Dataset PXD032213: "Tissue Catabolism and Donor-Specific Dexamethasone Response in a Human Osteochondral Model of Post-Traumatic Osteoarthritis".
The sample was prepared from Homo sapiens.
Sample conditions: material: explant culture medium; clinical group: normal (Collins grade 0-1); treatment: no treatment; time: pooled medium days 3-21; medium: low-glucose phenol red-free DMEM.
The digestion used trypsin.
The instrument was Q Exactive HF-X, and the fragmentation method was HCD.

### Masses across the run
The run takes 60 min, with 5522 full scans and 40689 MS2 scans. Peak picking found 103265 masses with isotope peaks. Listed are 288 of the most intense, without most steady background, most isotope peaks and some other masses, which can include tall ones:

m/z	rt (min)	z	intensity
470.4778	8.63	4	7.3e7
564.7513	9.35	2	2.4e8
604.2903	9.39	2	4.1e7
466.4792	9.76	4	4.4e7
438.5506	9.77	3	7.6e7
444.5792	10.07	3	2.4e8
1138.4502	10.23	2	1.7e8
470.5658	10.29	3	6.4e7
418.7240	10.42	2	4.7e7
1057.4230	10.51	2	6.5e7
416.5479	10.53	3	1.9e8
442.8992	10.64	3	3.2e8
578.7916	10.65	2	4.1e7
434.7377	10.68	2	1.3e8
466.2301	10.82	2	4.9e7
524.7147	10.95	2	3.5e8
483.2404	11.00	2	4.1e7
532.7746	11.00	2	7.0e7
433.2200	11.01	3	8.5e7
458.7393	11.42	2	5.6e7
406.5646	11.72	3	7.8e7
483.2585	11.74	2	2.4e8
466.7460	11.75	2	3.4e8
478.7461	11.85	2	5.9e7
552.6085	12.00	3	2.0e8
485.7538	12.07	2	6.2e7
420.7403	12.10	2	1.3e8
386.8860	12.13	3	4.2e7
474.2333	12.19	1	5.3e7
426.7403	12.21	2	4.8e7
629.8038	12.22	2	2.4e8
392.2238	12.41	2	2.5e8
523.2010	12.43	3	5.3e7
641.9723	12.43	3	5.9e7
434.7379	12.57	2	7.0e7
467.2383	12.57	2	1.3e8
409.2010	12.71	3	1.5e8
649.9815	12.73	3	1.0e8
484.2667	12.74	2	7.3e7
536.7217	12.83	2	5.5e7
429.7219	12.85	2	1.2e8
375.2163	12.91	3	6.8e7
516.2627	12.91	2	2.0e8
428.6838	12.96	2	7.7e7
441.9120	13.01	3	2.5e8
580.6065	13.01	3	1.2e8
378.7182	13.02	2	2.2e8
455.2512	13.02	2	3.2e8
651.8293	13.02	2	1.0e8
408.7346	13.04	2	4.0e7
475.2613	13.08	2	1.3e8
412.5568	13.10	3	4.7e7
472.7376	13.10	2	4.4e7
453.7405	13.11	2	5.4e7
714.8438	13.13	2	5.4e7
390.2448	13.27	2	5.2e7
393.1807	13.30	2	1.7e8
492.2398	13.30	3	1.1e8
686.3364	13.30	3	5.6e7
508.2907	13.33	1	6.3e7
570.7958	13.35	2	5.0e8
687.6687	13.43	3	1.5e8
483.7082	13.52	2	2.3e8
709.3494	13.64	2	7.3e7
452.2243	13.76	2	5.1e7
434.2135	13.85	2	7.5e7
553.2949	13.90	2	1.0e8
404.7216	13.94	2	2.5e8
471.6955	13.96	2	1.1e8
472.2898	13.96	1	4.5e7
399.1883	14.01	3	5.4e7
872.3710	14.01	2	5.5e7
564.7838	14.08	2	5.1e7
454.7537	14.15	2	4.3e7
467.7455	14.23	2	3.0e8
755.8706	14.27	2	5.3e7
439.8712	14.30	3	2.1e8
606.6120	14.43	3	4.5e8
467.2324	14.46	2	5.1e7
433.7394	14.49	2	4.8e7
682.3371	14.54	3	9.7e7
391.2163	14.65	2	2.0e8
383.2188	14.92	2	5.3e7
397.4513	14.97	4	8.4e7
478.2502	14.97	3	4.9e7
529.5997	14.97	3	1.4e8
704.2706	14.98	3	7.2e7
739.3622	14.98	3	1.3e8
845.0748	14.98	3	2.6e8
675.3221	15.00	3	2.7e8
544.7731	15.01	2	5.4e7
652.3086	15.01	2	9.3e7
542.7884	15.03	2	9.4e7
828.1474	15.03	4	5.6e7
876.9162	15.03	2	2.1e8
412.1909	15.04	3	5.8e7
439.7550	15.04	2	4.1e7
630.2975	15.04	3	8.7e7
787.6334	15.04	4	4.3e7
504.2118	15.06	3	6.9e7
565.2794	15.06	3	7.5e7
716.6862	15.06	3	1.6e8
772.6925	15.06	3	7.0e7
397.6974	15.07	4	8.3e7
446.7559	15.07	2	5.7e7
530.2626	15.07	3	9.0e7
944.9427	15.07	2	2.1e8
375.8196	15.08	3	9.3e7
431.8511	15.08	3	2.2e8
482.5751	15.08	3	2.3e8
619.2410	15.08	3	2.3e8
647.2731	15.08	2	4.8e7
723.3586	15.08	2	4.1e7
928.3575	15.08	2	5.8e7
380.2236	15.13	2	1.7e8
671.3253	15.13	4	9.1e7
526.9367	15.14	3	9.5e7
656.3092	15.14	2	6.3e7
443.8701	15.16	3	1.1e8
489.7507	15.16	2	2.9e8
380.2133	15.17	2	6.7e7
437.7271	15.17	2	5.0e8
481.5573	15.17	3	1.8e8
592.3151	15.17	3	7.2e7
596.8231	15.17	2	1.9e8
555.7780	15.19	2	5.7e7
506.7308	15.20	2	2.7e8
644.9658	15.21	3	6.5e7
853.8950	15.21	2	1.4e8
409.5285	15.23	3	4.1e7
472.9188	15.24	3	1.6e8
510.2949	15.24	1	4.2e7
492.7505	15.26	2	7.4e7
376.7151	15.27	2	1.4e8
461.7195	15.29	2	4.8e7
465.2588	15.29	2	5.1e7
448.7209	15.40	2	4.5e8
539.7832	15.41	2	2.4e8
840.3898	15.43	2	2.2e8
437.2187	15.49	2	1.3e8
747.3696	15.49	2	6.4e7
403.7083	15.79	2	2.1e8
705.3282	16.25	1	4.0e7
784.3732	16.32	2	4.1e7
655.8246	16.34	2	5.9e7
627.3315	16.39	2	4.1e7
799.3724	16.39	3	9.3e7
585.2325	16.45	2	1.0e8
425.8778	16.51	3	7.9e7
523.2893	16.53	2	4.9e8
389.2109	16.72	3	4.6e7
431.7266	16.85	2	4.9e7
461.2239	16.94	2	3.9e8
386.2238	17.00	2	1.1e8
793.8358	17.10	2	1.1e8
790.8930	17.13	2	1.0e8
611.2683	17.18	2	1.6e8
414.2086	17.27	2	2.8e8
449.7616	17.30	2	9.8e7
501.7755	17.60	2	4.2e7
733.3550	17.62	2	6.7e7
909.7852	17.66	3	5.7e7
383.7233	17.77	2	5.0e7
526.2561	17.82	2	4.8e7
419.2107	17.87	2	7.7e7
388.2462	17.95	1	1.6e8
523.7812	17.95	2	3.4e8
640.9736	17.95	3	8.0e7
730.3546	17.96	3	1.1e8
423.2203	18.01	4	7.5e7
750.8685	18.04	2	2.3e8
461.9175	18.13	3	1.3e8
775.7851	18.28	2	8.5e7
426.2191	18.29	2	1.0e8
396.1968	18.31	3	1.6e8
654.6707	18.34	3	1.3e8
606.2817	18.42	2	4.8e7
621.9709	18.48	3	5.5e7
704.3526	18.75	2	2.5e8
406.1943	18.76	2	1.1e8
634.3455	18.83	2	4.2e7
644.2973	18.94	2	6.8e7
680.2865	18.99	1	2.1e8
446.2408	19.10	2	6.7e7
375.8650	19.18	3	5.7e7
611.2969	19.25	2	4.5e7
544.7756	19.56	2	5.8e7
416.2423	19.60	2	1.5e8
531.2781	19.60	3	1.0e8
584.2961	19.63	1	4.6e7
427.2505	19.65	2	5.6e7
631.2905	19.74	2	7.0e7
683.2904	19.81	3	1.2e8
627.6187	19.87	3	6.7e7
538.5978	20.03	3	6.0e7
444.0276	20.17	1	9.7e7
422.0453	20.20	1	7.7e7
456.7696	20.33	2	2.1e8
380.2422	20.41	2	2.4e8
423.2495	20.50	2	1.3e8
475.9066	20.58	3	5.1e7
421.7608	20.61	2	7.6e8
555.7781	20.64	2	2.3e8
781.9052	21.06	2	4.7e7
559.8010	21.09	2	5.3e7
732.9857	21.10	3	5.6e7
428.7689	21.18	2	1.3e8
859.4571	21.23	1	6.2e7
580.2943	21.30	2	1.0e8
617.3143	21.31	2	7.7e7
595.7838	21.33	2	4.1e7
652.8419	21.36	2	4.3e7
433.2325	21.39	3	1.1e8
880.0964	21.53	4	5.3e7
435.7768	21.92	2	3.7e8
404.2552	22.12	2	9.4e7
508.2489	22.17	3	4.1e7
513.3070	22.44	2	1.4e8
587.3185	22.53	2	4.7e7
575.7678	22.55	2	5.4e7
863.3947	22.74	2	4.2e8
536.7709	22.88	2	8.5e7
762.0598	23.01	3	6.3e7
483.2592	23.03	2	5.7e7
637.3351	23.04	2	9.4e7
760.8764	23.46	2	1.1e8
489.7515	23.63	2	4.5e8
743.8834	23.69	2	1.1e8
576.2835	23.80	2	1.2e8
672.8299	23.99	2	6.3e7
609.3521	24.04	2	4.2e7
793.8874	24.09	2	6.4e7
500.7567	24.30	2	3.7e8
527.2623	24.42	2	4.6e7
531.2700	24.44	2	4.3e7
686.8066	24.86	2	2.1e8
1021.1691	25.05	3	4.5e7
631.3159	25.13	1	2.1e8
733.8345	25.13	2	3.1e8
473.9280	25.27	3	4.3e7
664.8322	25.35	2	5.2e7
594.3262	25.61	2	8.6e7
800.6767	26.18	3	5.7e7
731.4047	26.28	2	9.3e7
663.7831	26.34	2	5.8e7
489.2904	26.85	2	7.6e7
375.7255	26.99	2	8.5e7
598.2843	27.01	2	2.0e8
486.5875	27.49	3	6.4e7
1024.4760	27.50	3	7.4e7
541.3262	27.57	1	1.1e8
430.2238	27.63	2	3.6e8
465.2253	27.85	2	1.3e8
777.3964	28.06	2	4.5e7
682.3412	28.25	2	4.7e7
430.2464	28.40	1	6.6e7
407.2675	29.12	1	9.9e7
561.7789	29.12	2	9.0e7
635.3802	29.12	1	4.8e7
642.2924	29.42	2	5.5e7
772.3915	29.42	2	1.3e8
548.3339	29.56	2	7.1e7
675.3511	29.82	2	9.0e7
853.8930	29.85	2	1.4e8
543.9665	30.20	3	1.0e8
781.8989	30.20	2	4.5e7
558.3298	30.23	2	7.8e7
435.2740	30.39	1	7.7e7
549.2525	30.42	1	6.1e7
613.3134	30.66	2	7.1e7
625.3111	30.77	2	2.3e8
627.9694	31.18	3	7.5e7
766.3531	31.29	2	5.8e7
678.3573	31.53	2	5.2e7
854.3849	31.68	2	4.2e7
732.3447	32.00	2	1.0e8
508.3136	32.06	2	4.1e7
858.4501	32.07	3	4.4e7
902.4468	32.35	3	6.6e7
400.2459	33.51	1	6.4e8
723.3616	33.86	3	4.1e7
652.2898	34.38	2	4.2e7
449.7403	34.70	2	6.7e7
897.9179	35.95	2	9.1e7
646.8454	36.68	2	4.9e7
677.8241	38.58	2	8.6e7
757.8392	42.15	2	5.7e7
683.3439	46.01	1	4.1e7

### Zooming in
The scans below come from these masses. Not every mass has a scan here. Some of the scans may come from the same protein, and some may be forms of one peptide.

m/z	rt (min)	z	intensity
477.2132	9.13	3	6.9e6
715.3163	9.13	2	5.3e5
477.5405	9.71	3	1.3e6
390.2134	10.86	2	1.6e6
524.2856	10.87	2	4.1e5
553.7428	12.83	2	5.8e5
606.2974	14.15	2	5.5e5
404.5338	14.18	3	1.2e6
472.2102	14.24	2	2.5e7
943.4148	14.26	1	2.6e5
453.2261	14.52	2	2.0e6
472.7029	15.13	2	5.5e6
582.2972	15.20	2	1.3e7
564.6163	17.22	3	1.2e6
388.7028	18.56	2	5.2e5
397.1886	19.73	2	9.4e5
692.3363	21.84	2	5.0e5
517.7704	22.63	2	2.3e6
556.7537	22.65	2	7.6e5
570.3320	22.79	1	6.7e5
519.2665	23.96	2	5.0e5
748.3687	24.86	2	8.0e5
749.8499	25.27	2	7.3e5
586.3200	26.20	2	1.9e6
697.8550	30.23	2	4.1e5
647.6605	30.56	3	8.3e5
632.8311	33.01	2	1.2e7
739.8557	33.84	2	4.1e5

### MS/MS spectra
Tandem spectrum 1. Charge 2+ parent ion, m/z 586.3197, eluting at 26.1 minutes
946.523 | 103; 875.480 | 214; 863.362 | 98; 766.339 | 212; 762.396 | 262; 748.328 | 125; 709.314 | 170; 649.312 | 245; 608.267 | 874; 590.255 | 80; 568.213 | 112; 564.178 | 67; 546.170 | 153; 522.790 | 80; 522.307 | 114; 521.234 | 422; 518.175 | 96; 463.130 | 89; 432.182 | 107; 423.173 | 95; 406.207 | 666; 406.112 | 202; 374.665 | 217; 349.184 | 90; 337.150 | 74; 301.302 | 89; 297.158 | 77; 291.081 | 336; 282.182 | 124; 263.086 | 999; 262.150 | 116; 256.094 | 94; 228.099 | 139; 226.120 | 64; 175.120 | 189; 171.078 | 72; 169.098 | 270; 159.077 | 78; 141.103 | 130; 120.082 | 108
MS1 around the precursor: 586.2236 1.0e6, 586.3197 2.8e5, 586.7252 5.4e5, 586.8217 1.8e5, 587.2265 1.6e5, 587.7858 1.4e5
Identified fragments: y1 = 175.120, y5 = 649.312, y6 = 762.396, y7 = 875.480, y8 = 946.523, b3 = 226.120, b4 = 297.158
Candidate peptides:
* GAPALLTC(+57.02)VNR (fairly confident, 90%)
From: Matrix remodeling-associated protein 8 (MXRA8, Q9BRK3)

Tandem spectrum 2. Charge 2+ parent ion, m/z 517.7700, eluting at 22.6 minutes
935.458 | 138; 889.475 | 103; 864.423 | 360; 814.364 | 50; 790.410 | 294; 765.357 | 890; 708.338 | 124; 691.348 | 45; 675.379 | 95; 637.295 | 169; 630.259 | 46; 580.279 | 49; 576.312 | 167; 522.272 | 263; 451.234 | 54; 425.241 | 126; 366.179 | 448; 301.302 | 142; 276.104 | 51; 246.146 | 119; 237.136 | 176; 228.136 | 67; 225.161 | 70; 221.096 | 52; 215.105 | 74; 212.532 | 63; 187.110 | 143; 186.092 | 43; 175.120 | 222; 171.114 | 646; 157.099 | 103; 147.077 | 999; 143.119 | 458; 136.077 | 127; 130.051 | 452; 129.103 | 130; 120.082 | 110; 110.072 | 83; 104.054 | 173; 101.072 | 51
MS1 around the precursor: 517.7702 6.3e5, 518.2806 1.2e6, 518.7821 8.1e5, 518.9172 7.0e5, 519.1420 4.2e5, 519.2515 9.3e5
Identified fragments: y1 = 175.120, y3 = 451.234, y4 = 522.272, y5 = 637.295, y6 = 708.338, y7 = 765.357, y8 = 864.423, y9 = 935.458, b2 = 171.114, a2 = 143.119, VG-CO internal = 129.103, VG internal = 157.099, AVG internal = 228.136, imm F = 120.082
Candidate peptides:
* VAVGADAFER (confident, 99%)
From: Matrix remodeling-associated protein 8 (MXRA8, Q9BRK3)

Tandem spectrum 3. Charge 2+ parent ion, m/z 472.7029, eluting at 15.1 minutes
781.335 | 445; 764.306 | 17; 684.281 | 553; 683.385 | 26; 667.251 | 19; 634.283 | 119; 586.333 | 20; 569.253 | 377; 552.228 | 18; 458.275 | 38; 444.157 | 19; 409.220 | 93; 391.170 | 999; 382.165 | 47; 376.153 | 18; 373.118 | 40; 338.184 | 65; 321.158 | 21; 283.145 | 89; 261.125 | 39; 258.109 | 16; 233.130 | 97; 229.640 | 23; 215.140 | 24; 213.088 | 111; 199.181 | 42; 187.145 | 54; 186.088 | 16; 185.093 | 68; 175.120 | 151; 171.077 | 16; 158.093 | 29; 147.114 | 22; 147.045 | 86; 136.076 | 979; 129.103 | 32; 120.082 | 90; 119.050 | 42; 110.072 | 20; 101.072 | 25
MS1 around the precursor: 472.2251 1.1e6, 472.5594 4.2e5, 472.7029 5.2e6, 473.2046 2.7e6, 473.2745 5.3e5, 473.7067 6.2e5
Identified fragments: y1 = 175.120, y2 = 338.184, y3 = 409.220, y4 = 569.253, y5 = 684.281, y6 = 781.335, y6^2 = 391.170, b2 = 261.125, b3 = 376.153, y1-NH3 = 158.093, y2-NH3 = 321.158, y4-NH3 = 552.228, y5-NH3 = 667.251, y6-NH3 = 764.306, a2 = 233.130, PN(+0.98)-CO internal = 185.093, PN(+0.98) internal = 213.088, PN(+0.98)C(+57.02) internal = 373.118, PN(+0.98)C(+57.02)A internal = 444.157, imm Y = 136.076
Candidate peptides:
* YPN(+0.98)C(+57.02)AYR (confident, 99%)
From: Ribonuclease pancreatic (RNASE1, P07998)

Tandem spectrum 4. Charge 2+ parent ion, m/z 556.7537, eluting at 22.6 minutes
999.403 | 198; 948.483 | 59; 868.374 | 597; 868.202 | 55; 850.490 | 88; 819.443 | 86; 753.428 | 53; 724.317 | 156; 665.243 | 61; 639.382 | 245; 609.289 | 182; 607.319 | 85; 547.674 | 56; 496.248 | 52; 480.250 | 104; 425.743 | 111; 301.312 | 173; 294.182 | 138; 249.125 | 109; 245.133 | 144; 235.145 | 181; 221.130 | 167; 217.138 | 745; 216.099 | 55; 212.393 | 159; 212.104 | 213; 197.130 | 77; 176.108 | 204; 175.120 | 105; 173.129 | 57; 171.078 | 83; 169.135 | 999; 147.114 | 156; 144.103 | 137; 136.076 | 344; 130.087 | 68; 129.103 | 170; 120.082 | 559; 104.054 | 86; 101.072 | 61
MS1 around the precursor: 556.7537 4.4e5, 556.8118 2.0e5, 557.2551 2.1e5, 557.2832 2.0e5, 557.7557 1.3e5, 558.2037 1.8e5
Identified fragments: y1 = 147.114, y2 = 294.182, y4 = 480.250, y5 = 609.289, y6 = 724.317, y8 = 868.374, y9 = 999.403, b2 = 245.133, y1-H2O = 129.103, y1-NH3 = 130.087, a2 = 217.138, imm M = 104.054, imm F = 120.082
Candidate peptides:
* LMGSN(+0.98)EGEFK (confident, 99%)
From: Collagen alpha-1(III) chain (COL3A1, P02461)

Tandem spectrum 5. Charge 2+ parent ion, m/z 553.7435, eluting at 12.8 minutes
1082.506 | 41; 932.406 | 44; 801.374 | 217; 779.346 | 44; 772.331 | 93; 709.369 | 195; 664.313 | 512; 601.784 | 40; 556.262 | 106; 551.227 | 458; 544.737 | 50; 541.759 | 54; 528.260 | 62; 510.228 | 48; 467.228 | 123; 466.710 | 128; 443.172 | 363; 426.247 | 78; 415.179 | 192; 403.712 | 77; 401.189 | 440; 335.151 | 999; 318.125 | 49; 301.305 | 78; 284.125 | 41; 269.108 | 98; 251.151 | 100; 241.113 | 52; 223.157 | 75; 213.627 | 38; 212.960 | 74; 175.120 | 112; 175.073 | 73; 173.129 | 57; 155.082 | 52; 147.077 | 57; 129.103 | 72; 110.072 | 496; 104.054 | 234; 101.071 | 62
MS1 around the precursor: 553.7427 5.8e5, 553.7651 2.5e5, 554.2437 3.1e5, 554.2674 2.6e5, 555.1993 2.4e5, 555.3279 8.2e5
Identified fragments: y1 = 175.120, y2 = 335.151, y4 = 551.227, y5 = 664.313, y6 = 801.374, y6^2 = 401.189, y7 = 932.406, y7^2 = 466.710, y8^2 = 510.228, b2 = 175.073, b4 = 443.172, b5 = 556.262, b7 = 772.331, y2-NH3 = 318.125, a2 = 147.077, a4 = 415.179, a5 = 528.260, precursor-H2O^2 = 544.737, HI-CO internal = 223.157, MH-CO internal = 241.113, HI internal = 251.151, MH internal = 269.108, HITD internal = 467.228, imm M = 104.054, imm H = 110.072
Candidate peptides:
* SSMHITDC(+57.02)R (confident, 99%)
From: Ribonuclease pancreatic (RNASE1, P07998)

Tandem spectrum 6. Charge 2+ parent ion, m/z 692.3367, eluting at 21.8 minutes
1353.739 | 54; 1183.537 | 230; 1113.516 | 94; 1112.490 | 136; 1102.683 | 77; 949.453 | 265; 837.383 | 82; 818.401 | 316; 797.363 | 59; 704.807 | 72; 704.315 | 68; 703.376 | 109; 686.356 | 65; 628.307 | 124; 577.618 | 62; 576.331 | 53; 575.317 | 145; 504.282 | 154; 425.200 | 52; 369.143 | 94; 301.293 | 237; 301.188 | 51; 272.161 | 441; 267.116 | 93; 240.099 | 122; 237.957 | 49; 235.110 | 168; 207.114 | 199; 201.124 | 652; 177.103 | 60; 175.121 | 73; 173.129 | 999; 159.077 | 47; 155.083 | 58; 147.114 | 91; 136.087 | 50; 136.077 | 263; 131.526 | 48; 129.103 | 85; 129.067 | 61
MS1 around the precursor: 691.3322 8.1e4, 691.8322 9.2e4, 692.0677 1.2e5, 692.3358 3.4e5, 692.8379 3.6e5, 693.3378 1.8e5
Identified fragments: y1 = 147.114, y5 = 504.282, y6 = 575.317, y7 = 703.376, y8 = 818.401, y9 = 949.453, y10 = 1112.490, y11 = 1183.537, b2 = 201.124, b3 = 272.161, y1-H2O = 129.103, y7-NH3 = 686.356, a2 = 173.129, AS internal = 159.077, AY-CO internal = 207.114, AY internal = 235.110, imm Y = 136.077
Candidate peptides:
* SIAYMDQASGNVK (confident, 99%)
From: Collagen alpha-1(III) chain (COL3A1, P02461)

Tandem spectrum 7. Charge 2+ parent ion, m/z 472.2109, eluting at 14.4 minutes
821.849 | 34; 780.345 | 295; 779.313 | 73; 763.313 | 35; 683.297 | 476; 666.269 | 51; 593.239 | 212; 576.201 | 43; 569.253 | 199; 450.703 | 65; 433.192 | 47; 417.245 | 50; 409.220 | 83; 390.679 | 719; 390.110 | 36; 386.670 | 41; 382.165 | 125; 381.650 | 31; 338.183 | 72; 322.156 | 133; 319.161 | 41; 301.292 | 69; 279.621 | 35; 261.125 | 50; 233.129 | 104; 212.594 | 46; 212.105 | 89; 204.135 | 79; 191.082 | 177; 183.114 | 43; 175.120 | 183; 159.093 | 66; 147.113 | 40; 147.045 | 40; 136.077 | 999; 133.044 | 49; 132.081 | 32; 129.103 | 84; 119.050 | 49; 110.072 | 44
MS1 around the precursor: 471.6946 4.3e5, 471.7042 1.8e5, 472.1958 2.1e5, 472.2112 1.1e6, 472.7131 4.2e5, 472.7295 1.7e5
Compared with scan 3, this peptide measures about 0.98 Da lighter. Recurring here: scan 3's b2, y1, y2, y3 and y4. Moved by the same mass, divided by the ion's charge: scan 3's y5 to 683.297, y6 to 780.345, y6^2 to 390.679.
Identified fragments: y1 = 175.120, y2 = 338.183, y3 = 409.220, y4 = 569.253, y5 = 683.297, y6 = 780.345, y6^2 = 390.679, b2 = 261.125, y5-NH3 = 666.269, y6-NH3^2 = 382.165, a2 = 233.129, PN internal = 212.105, imm C(cam) = 133.044, imm Y = 136.077
Candidate peptides:
* YPNC(+57.02)AYR (confident, 99%)
From: Ribonuclease pancreatic (RNASE1, P07998)

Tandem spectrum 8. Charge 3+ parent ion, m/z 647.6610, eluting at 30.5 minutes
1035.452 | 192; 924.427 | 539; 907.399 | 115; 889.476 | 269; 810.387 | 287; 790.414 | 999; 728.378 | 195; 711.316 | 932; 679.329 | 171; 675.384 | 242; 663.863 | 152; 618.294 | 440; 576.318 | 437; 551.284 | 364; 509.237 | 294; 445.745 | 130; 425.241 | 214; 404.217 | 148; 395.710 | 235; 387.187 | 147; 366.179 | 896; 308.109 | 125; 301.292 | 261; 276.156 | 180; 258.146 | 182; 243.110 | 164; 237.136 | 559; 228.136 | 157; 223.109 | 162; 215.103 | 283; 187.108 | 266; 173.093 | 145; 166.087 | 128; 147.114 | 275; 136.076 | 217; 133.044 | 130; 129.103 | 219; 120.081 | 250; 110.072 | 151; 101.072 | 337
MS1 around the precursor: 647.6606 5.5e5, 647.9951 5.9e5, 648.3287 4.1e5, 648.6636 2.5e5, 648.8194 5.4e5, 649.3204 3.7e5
Identified fragments: y1 = 147.114, y2 = 276.156, y3 = 404.217, y4 = 551.284, y5 = 711.316, y6 = 810.387, y7 = 924.427, b2 = 237.136, b3 = 366.179, b5 = 576.318, b6 = 675.384, b7 = 790.414, b7^2 = 395.710, b8 = 889.476, y1-H2O = 129.103, y2-H2O = 258.146, y3-NH3 = 387.187, y7-NH3 = 907.399, y8-NH3 = 1035.452, VD-CO internal = 187.108, VD internal = 215.103, VQ internal = 228.136, QN internal = 243.110, C(+57.02)F internal = 308.109, PLVD internal = 425.241, imm Q = 101.072, imm H = 110.072, imm F = 120.081, imm C(cam) = 133.044
Candidate peptides:
* VHEPLVDVQNVC(+57.02)FQEK (confident, 99%)
From: Ribonuclease pancreatic (RNASE1, P07998)

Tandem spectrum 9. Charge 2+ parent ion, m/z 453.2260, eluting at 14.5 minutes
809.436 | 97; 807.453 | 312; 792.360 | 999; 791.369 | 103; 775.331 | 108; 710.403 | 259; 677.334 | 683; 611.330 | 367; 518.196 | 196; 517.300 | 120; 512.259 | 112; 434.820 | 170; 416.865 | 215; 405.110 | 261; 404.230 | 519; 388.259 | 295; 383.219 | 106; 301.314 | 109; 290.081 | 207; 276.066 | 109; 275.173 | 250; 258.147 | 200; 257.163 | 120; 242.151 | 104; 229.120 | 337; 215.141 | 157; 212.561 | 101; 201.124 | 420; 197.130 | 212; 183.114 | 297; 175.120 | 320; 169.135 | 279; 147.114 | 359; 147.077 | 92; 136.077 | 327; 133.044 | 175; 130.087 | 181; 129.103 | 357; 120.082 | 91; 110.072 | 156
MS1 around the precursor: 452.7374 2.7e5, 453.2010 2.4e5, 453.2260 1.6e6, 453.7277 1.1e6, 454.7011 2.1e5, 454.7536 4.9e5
Identified fragments: y1 = 147.114, y2 = 275.173, y3 = 388.259, y4 = 517.300, y5 = 677.334, y6 = 792.360, b2 = 229.120, b4 = 518.196, y1-H2O = 129.103, y1-NH3 = 130.087, y2-H2O = 257.163, y2-NH3 = 258.147, y6-NH3 = 775.331, a2 = 201.124, LQ internal = 242.151, DC(+57.02) internal = 276.066, C(+57.02)E internal = 290.081, DC(+57.02)E internal = 405.110, imm C(cam) = 133.044
Candidate peptides:
* LDC(+57.02)ELQK (confident, 99%)
From: Calsyntenin-1 (CLSTN1, O94985) (or a close relative)

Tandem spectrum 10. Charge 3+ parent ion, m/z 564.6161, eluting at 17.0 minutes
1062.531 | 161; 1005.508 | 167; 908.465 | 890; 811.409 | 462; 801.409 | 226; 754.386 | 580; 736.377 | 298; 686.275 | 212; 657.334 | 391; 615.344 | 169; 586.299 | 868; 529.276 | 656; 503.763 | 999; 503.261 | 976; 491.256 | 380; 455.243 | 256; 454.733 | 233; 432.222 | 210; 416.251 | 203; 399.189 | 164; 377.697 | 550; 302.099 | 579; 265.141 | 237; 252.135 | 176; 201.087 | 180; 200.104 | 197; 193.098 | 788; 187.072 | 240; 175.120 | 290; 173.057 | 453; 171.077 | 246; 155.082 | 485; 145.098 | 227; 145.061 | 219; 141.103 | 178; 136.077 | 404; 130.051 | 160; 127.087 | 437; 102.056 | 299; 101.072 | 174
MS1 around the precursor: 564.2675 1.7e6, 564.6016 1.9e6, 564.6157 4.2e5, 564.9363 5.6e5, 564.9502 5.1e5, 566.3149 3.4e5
Identified fragments: none
Candidate peptides: unidentified

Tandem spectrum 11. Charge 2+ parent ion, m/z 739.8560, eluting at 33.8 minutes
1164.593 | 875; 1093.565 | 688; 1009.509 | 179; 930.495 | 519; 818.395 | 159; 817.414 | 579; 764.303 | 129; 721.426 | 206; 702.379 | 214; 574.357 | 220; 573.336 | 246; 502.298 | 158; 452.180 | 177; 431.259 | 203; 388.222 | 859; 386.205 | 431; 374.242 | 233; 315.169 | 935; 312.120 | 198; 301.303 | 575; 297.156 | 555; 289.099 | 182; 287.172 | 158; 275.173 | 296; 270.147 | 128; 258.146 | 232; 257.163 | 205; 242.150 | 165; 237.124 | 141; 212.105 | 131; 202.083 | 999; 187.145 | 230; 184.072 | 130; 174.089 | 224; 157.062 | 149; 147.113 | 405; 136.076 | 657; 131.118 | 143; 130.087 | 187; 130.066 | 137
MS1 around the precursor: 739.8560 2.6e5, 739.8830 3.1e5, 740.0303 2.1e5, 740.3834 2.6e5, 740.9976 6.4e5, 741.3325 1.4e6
Identified fragments: y1 = 147.113, y2 = 275.173, y3 = 374.242, y5 = 574.357, y6 = 721.426, y8 = 1009.509, b3 = 312.120, y1-NH3 = 130.087, y2-H2O = 257.163, y2-NH3 = 258.146, b5-H2O = 452.180
Candidate peptides:
* (-17.03)-QEAGTC(+57.02)QFSLVQK (confident, 99%)
From: Prostate-associated microseminoprotein (MSMP, Q1L6U9)

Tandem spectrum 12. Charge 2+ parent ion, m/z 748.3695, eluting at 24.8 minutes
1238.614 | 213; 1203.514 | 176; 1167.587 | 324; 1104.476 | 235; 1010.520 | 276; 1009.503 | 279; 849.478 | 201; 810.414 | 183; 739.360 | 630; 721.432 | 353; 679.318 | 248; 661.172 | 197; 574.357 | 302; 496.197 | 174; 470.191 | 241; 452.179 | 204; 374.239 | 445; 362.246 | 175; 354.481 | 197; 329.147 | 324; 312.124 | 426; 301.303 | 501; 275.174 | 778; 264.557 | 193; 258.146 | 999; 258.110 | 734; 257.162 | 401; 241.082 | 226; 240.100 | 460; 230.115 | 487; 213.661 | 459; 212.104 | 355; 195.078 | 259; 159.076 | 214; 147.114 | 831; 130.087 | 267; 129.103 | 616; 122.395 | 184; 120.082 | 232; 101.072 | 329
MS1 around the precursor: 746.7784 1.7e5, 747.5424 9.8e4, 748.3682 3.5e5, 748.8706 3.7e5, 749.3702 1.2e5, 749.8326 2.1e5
Relative to scan 11, the neutral mass is about 17.03 Da heavier. The peaks in common include that scan's y1, y2, y3, y5, y6 and y8. Shifted by that mass: scan 11's b3 to 329.147.
Identified fragments: y1 = 147.114, y2 = 275.174, y3 = 374.239, y5 = 574.357, y6 = 721.432, y7 = 849.478, y8 = 1009.503, y10 = 1167.587, y11 = 1238.614, b2 = 258.110, b3 = 329.147, y1-H2O = 129.103, y1-NH3 = 130.087, y2-H2O = 257.162, y2-NH3 = 258.146, b2-H2O = 240.100, b2-NH3 = 241.082, b3-NH3 = 312.124, b5-NH3 = 470.191, b10-H2O = 1104.476, a1 = 101.072, a2 = 230.115, precursor-H2O^2 = 739.360, GT internal = 159.076, imm F = 120.082
Candidate peptides:
* QEAGTC(+57.02)QFSLVQK (confident, 99%)
From: Prostate-associated microseminoprotein (MSMP, Q1L6U9)

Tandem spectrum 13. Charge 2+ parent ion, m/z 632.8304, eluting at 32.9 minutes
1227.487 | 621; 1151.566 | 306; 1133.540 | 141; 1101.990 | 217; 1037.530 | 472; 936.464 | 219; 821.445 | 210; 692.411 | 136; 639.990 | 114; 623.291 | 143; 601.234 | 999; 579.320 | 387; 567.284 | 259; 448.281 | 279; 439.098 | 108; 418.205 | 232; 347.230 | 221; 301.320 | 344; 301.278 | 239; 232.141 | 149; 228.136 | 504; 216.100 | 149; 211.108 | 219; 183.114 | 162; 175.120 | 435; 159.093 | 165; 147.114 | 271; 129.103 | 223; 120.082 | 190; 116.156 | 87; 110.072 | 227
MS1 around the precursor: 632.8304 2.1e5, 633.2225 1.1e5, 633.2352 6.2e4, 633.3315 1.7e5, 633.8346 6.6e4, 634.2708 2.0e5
Identified fragments: y1 = 147.114, y3 = 347.230, y4 = 448.281, y5 = 579.320, y6 = 692.411, y7 = 821.445, y8 = 936.464, y9 = 1037.530, y10 = 1151.566, b2 = 228.136, y1-H2O = 129.103, y10-H2O = 1133.540, y10-H2O^2 = 567.284, b2-NH3 = 211.108, NT internal = 216.100
Candidate peptides:
* INTDEIMTSLK (confident, 99%)
From: Collagen alpha-1(III) chain (COL3A1, P02461)

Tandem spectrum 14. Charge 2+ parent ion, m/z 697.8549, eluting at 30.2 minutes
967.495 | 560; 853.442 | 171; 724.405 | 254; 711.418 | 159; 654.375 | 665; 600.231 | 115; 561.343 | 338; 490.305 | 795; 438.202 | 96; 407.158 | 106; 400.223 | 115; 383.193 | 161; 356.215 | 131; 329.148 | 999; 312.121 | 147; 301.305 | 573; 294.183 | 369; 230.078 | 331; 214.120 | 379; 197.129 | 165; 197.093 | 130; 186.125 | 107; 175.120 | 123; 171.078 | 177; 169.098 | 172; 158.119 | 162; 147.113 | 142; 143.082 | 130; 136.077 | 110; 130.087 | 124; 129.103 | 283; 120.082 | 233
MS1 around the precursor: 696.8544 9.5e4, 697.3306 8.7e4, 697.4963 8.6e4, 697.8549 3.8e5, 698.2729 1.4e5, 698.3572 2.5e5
Identified fragments: y1 = 147.113, y2 = 294.183, y4 = 490.305, y5 = 561.343, y6 = 724.405, y8 = 967.495, b2 = 214.120, b3 = 329.148, y1-H2O = 129.103, y1-NH3 = 130.087, b2-NH3 = 197.093, b3-NH3 = 312.121, a2 = 186.125, AP internal = 169.098, PV internal = 197.129, ND internal = 230.078, NEY internal = 407.158, imm F = 120.082, imm Y = 136.077
Candidate peptides:
* VNDVNEYAPVFK (confident, 99%)
From: Calsyntenin-1 (CLSTN1, O94985)

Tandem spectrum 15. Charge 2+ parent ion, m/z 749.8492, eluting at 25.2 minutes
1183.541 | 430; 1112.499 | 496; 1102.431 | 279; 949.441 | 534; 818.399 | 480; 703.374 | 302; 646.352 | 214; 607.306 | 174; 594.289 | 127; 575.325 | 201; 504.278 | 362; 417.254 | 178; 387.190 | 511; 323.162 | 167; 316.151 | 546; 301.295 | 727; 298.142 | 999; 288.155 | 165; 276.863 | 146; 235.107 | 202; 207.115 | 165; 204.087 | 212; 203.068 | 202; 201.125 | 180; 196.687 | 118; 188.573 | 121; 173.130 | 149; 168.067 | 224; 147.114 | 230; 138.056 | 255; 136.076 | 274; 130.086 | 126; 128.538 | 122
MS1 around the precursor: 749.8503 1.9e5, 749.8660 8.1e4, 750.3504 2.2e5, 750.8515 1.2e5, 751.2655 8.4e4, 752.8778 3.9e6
Compared with scan 6, this peptide measures about 115.03 Da heavier. The peaks in common include scan 6's y1, y5, y6, y7, y8, y9, y10 and y11. Moved by the same mass: scan 6's b2 to 316.151 (b3 here), b3 to 387.190 (b4 here).
Identified fragments: y1 = 147.114, y4 = 417.254, y5 = 504.278, y6 = 575.325, y7 = 703.374, y8 = 818.399, y9 = 949.441, y10 = 1112.499, y11 = 1183.541, b2 = 203.068, b3 = 316.151, b4 = 387.190, y1-NH3 = 130.086, b3-H2O = 298.142, a3 = 288.155, SI-CO internal = 173.130, SI internal = 201.125, AY-CO internal = 207.115, AY internal = 235.107, imm Y = 136.076
Candidate peptides:
* N(+0.98)SIAYMDQASGNVK (confident, 98%)
From: Collagen alpha-1(III) chain (COL3A1, P02461)

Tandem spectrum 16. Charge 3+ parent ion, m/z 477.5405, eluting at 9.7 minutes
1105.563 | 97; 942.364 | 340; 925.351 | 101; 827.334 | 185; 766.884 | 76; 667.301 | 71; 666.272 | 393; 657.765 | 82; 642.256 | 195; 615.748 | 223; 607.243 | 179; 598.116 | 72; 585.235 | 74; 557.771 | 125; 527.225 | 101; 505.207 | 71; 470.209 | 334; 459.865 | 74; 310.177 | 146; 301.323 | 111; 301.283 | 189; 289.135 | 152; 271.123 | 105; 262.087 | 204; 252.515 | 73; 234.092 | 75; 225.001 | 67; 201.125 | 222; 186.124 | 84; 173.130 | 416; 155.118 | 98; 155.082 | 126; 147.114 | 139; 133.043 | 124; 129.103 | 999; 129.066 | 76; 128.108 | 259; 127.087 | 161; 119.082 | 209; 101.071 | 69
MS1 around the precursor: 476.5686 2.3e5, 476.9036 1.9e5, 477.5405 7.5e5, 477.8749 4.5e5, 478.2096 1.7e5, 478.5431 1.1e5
Identified fragments: y1 = 147.114, y2 = 310.177, y3 = 470.209, y4 = 585.235, y5 = 642.256, y7 = 827.334, y8 = 942.364, y10^2 = 615.748, y11^2 = 666.272, b2 = 201.125, y1-H2O = 129.103, y9-NH3^2 = 527.225, y11-NH3^2 = 657.765, a2 = 173.130, TC(+57.02)-CO internal = 234.092, TC(+57.02) internal = 262.087, C(+57.02)K internal = 289.135, TC(+57.02)KN(+0.98) internal = 505.207, imm Q = 101.071, imm C(cam) = 133.043
Candidate peptides:
* VTC(+57.02)KN(+0.98)GQGN(+0.98)C(+57.02)YK (confident, 98%)
From: Ribonuclease pancreatic (RNASE1, P07998)

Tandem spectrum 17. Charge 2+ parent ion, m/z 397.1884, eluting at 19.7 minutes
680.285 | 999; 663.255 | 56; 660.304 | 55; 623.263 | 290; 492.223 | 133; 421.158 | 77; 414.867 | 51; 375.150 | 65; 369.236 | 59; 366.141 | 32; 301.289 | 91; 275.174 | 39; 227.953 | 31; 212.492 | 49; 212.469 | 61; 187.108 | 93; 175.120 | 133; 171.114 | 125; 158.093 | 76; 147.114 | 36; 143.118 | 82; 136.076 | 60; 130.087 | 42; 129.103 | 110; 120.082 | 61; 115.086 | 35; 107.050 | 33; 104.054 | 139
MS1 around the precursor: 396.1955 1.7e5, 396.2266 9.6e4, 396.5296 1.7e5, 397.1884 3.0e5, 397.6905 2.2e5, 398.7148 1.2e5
Identified fragments: y1 = 175.120, y4 = 492.223, y5 = 623.263, y6 = 680.285, b2 = 171.114, y1-NH3 = 158.093, y6-NH3 = 663.255, a2 = 143.118, imm M = 104.054, imm Y = 136.076
Candidate peptides:
* LGMD(-18.01)GYR (fairly confident, 85%)
From: Lysozyme C (LYZ, P61626)

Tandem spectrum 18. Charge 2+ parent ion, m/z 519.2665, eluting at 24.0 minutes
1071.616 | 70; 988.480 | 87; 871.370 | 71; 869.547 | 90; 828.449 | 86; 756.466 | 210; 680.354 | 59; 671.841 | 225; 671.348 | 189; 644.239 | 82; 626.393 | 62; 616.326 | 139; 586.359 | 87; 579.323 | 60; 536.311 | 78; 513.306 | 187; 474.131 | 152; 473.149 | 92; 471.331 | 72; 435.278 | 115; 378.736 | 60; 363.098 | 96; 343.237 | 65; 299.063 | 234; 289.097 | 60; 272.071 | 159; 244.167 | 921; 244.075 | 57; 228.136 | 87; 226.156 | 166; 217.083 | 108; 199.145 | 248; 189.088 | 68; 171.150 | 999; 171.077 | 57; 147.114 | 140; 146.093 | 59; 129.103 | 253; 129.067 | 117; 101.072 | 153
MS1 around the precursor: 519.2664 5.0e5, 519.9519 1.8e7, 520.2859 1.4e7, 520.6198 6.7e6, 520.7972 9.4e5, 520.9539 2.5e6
Identified fragments: y1 = 147.114, y5 = 579.323, b2 = 217.083, y1-H2O = 129.103, a2 = 189.088
Candidate peptides:
* TDEIMTSLK (tentative, 60%)
From: Collagen alpha-1(III) chain (COL3A1, P02461), if the peptide is right

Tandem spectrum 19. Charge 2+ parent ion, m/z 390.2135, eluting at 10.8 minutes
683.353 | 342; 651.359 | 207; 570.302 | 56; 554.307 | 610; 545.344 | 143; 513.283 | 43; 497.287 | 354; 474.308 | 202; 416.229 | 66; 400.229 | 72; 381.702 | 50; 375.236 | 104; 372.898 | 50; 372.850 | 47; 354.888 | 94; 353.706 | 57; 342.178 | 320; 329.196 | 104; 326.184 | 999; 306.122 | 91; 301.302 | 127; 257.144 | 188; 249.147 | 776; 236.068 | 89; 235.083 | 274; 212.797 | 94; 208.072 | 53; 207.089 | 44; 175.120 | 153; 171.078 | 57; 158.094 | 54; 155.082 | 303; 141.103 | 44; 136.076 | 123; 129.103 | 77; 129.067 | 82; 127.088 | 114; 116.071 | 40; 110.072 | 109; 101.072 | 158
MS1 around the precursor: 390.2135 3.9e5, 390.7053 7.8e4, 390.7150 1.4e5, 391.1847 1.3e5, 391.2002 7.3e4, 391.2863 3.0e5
Identified fragments: y1 = 175.120, y3 = 329.196, y4 = 400.229, y5 = 497.287, y5^2 = 249.147, y6 = 554.307, y7 = 651.359, y7^2 = 326.184, b2 = 129.067, y1-NH3 = 158.094, a2 = 101.072, precursor-NH3^2 = 381.702, PG-CO internal = 127.088, PG internal = 155.082
Candidate peptides:
* GAPGPAGPR (confident, 99%)
From: Collagen alpha-1(III) chain (COL3A1, P02461)

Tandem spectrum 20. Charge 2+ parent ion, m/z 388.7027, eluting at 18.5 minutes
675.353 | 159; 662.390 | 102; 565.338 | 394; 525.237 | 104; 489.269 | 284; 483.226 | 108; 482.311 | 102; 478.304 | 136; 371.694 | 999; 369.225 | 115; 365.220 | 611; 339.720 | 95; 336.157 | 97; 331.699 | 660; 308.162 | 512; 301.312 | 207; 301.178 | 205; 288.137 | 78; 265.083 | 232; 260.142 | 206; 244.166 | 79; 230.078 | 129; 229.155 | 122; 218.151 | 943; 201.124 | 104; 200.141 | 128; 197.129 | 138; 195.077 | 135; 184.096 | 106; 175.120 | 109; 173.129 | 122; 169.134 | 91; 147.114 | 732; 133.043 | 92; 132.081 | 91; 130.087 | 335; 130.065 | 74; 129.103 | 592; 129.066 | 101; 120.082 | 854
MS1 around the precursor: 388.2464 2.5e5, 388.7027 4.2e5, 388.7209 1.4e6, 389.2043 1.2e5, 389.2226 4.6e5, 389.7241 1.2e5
Identified fragments: y1 = 147.114, y2 = 218.151, y5 = 489.269, y6 = 675.353, b2 = 288.137, y1-H2O = 129.103, y1-NH3 = 130.087, y2-H2O = 200.141, y2-NH3 = 201.124, a2 = 260.142
Candidate peptides:
* TWAEAAK (fairly confident, 95%)
From: Putative Polycomb group protein ASXL2 (ASXL2, Q76L83)

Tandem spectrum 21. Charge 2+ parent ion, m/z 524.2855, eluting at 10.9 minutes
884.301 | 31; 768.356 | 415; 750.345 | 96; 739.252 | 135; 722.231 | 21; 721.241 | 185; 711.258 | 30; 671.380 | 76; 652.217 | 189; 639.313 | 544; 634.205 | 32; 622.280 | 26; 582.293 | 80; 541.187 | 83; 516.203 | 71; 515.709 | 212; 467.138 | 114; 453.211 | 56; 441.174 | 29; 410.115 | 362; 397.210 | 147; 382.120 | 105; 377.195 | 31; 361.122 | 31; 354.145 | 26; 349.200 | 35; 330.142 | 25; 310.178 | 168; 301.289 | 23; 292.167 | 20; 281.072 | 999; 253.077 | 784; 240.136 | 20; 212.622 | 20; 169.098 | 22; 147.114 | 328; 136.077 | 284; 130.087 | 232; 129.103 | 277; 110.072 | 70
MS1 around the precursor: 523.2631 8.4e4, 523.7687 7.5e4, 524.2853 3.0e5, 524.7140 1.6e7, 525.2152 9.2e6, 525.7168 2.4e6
Identified fragments: y1 = 147.114, y6 = 671.380, b2 = 169.098, b3 = 240.136, b4 = 377.195, y1-H2O = 129.103, y1-NH3 = 130.087, a4 = 349.200, imm H = 110.072
Candidate peptides:
* PAAHPEGQLK (tentative, 45%)
From: Nucleobindin-1 (NUCB1, Q02818), if the peptide is right

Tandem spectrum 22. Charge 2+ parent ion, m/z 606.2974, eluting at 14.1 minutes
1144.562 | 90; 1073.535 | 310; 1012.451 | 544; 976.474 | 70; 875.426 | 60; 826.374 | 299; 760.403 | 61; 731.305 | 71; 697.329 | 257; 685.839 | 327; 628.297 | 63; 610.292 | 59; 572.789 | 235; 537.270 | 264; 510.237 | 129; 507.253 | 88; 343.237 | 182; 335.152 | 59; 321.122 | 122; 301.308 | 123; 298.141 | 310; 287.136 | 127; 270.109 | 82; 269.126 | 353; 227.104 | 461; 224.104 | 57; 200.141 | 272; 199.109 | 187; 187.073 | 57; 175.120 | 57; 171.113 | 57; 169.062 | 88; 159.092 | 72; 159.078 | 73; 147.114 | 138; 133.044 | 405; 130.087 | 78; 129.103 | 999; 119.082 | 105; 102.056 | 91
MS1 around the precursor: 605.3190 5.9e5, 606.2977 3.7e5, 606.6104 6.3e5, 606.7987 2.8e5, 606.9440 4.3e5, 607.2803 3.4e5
Identified fragments: y1 = 175.120, y5 = 610.292, y6 = 697.329, y7 = 826.374, y8 = 1012.451, b2 = 200.141, b9-H2O^2 = 510.237, imm E = 102.056, imm W = 159.092
Candidate peptides:
* AKWESGYNTR (confident, 99%)
From: Lysozyme C (LYZ, P61626)

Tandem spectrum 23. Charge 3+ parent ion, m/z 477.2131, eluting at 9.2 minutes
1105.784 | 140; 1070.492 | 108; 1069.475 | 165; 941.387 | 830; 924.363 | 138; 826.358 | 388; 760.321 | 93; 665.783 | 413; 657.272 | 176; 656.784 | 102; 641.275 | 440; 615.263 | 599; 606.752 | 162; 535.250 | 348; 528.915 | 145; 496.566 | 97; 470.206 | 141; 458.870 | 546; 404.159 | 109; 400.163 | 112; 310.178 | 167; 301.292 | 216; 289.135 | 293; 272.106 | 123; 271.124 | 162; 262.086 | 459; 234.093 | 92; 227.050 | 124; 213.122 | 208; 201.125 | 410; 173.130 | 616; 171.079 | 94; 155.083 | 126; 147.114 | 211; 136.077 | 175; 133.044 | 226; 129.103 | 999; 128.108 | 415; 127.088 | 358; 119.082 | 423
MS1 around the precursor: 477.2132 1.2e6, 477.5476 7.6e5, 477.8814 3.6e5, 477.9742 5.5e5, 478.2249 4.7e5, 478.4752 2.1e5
Relative to scan 16, this peptide measures about 0.98 Da lighter. The peaks in common include that scan's b2, y1, y2 and y3. Shifted by that mass, divided by the ion's charge: that scan's y5 to 641.275, y7 to 826.358, y8 to 941.387, y10^2 to 615.263, y11^2 to 665.783.
Identified fragments: y1 = 147.114, y2 = 310.178, y3 = 470.206, y5 = 641.275, y7 = 826.358, y8 = 941.387, y9 = 1069.475, y9^2 = 535.250, y10^2 = 615.263, y11^2 = 665.783, b2 = 201.125, y1-H2O = 129.103, y8-NH3 = 924.363, y10-NH3^2 = 606.752, y11-H2O^2 = 656.784, y11-NH3^2 = 657.272, a2 = 173.130, TC(+57.02)-CO internal = 234.093, TC(+57.02) internal = 262.086, C(+57.02)K internal = 289.135, imm C(cam) = 133.044, imm Y = 136.077
Candidate peptides:
* VTC(+57.02)KN(+0.98)GQGNC(+57.02)YK (confident, 99%)
From: Ribonuclease pancreatic (RNASE1, P07998)

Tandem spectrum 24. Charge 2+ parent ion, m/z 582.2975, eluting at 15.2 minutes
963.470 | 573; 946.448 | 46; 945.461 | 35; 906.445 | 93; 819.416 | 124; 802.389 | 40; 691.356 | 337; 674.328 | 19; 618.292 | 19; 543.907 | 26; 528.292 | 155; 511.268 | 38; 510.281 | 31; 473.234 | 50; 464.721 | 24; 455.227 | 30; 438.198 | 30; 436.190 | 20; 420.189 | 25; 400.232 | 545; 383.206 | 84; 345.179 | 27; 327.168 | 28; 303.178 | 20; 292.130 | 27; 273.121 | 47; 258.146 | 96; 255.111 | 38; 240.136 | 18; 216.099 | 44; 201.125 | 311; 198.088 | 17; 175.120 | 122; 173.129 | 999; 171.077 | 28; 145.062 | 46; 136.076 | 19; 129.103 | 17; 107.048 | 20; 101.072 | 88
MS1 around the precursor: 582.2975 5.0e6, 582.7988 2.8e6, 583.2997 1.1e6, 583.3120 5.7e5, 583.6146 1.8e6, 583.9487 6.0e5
Identified fragments: y1 = 175.120, y2 = 303.178, y3 = 400.232, y4 = 528.292, y5 = 691.356, y6 = 819.416, y7 = 906.445, y8 = 963.470, b2 = 201.125, b3 = 258.146, b4 = 345.179, b5 = 473.234, y3-NH3 = 383.206, y4-H2O = 510.281, y4-NH3 = 511.268, y5-NH3 = 674.328, y6-NH3 = 802.389, y8-H2O = 945.461, y8-NH3 = 946.448, b3-H2O = 240.136, b4-H2O = 327.168, b5-H2O = 455.227, b6-H2O = 618.292, a2 = 173.129, GS internal = 145.062, SQ-H2O internal = 198.088, SQ internal = 216.099, GSQ-H2O internal = 255.111, GSQ internal = 273.121, QY internal = 292.130, QYQ internal = 420.189, imm Q = 101.072, imm Y = 136.076
Candidate peptides:
* SLGSQYQPQR (confident, 99%)
From: Protein-lysine 6-oxidase (LOX, P28300)

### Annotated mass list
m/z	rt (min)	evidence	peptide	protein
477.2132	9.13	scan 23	VTC(+57.02)KN(+0.98)GQGNC(+57.02)YK	RNASE1
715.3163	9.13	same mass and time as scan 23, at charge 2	VTC(+57.02)KN(+0.98)GQGNC(+57.02)YK	RNASE1
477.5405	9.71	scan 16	VTC(+57.02)KN(+0.98)GQGN(+0.98)C(+57.02)YK	RNASE1
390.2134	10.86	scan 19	GAPGPAGPR	COL3A1
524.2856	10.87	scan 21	PAAHPEGQLK (only a guess)	NUCB1, if the peptide is right
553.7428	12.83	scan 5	SSMHITDC(+57.02)R	RNASE1
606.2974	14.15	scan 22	AKWESGYNTR	LYZ
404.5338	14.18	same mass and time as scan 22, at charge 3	AKWESGYNTR	LYZ
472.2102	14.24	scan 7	YPNC(+57.02)AYR	RNASE1
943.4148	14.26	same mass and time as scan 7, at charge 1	YPNC(+57.02)AYR	RNASE1
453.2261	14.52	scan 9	LDC(+57.02)ELQK	CLSTN1 (or a close relative)
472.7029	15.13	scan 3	YPN(+0.98)C(+57.02)AYR	RNASE1
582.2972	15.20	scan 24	SLGSQYQPQR	LOX
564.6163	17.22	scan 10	unknown	-
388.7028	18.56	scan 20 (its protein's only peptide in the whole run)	TWAEAAK	ASXL2 (rests on one peptide)
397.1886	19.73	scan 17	LGMD(-18.01)GYR	LYZ
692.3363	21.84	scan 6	SIAYMDQASGNVK	COL3A1
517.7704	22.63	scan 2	VAVGADAFER	MXRA8
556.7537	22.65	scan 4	LMGSN(+0.98)EGEFK	COL3A1
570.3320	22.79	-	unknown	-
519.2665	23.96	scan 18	TDEIMTSLK (uncertain)	COL3A1, if the peptide is right
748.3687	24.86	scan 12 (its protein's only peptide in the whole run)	QEAGTC(+57.02)QFSLVQK	MSMP (rests on one peptide)
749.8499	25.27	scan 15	N(+0.98)SIAYMDQASGNVK	COL3A1
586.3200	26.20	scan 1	GAPALLTC(+57.02)VNR	MXRA8
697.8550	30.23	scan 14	VNDVNEYAPVFK	CLSTN1
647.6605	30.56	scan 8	VHEPLVDVQNVC(+57.02)FQEK	RNASE1
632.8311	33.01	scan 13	INTDEIMTSLK	COL3A1
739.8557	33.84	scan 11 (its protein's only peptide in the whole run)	(-17.03)-QEAGTC(+57.02)QFSLVQK	MSMP (rests on one peptide)

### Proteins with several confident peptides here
- Scans 1 and 2: 2 peptides of Matrix remodeling-associated protein 8 (MXRA8, Q9BRK3). These scans cover residues 179-189 and 243-252 of its 442 residues.
- Scans 3, 5, 7, 8, 16 and 23: 4 peptides of Ribonuclease pancreatic (RNASE1, P07998). These scans cover residues 75-102, 105-113 and 120-126 of its 156 residues.
- Scans 4, 6, 13, 15 and 19: 5 peptides of Collagen alpha-1(III) chain (COL3A1, P02461). These scans cover residues 510-518, 1229-1239, 1374-1387 and 1392-1401 of its 1466 residues. Scan 18 may belong here too.
- Scans 9 and 14: 2 peptides of Calsyntenin-1 (CLSTN1, O94985). These scans cover residues 116-122 and 154-165 of its 981 residues. 1 of the peptides could also come from a close relative.
- Scans 17 and 22: 2 peptides of Lysozyme C (LYZ, P61626). These scans cover residues 33-39 and 50-59 of its 148 residues.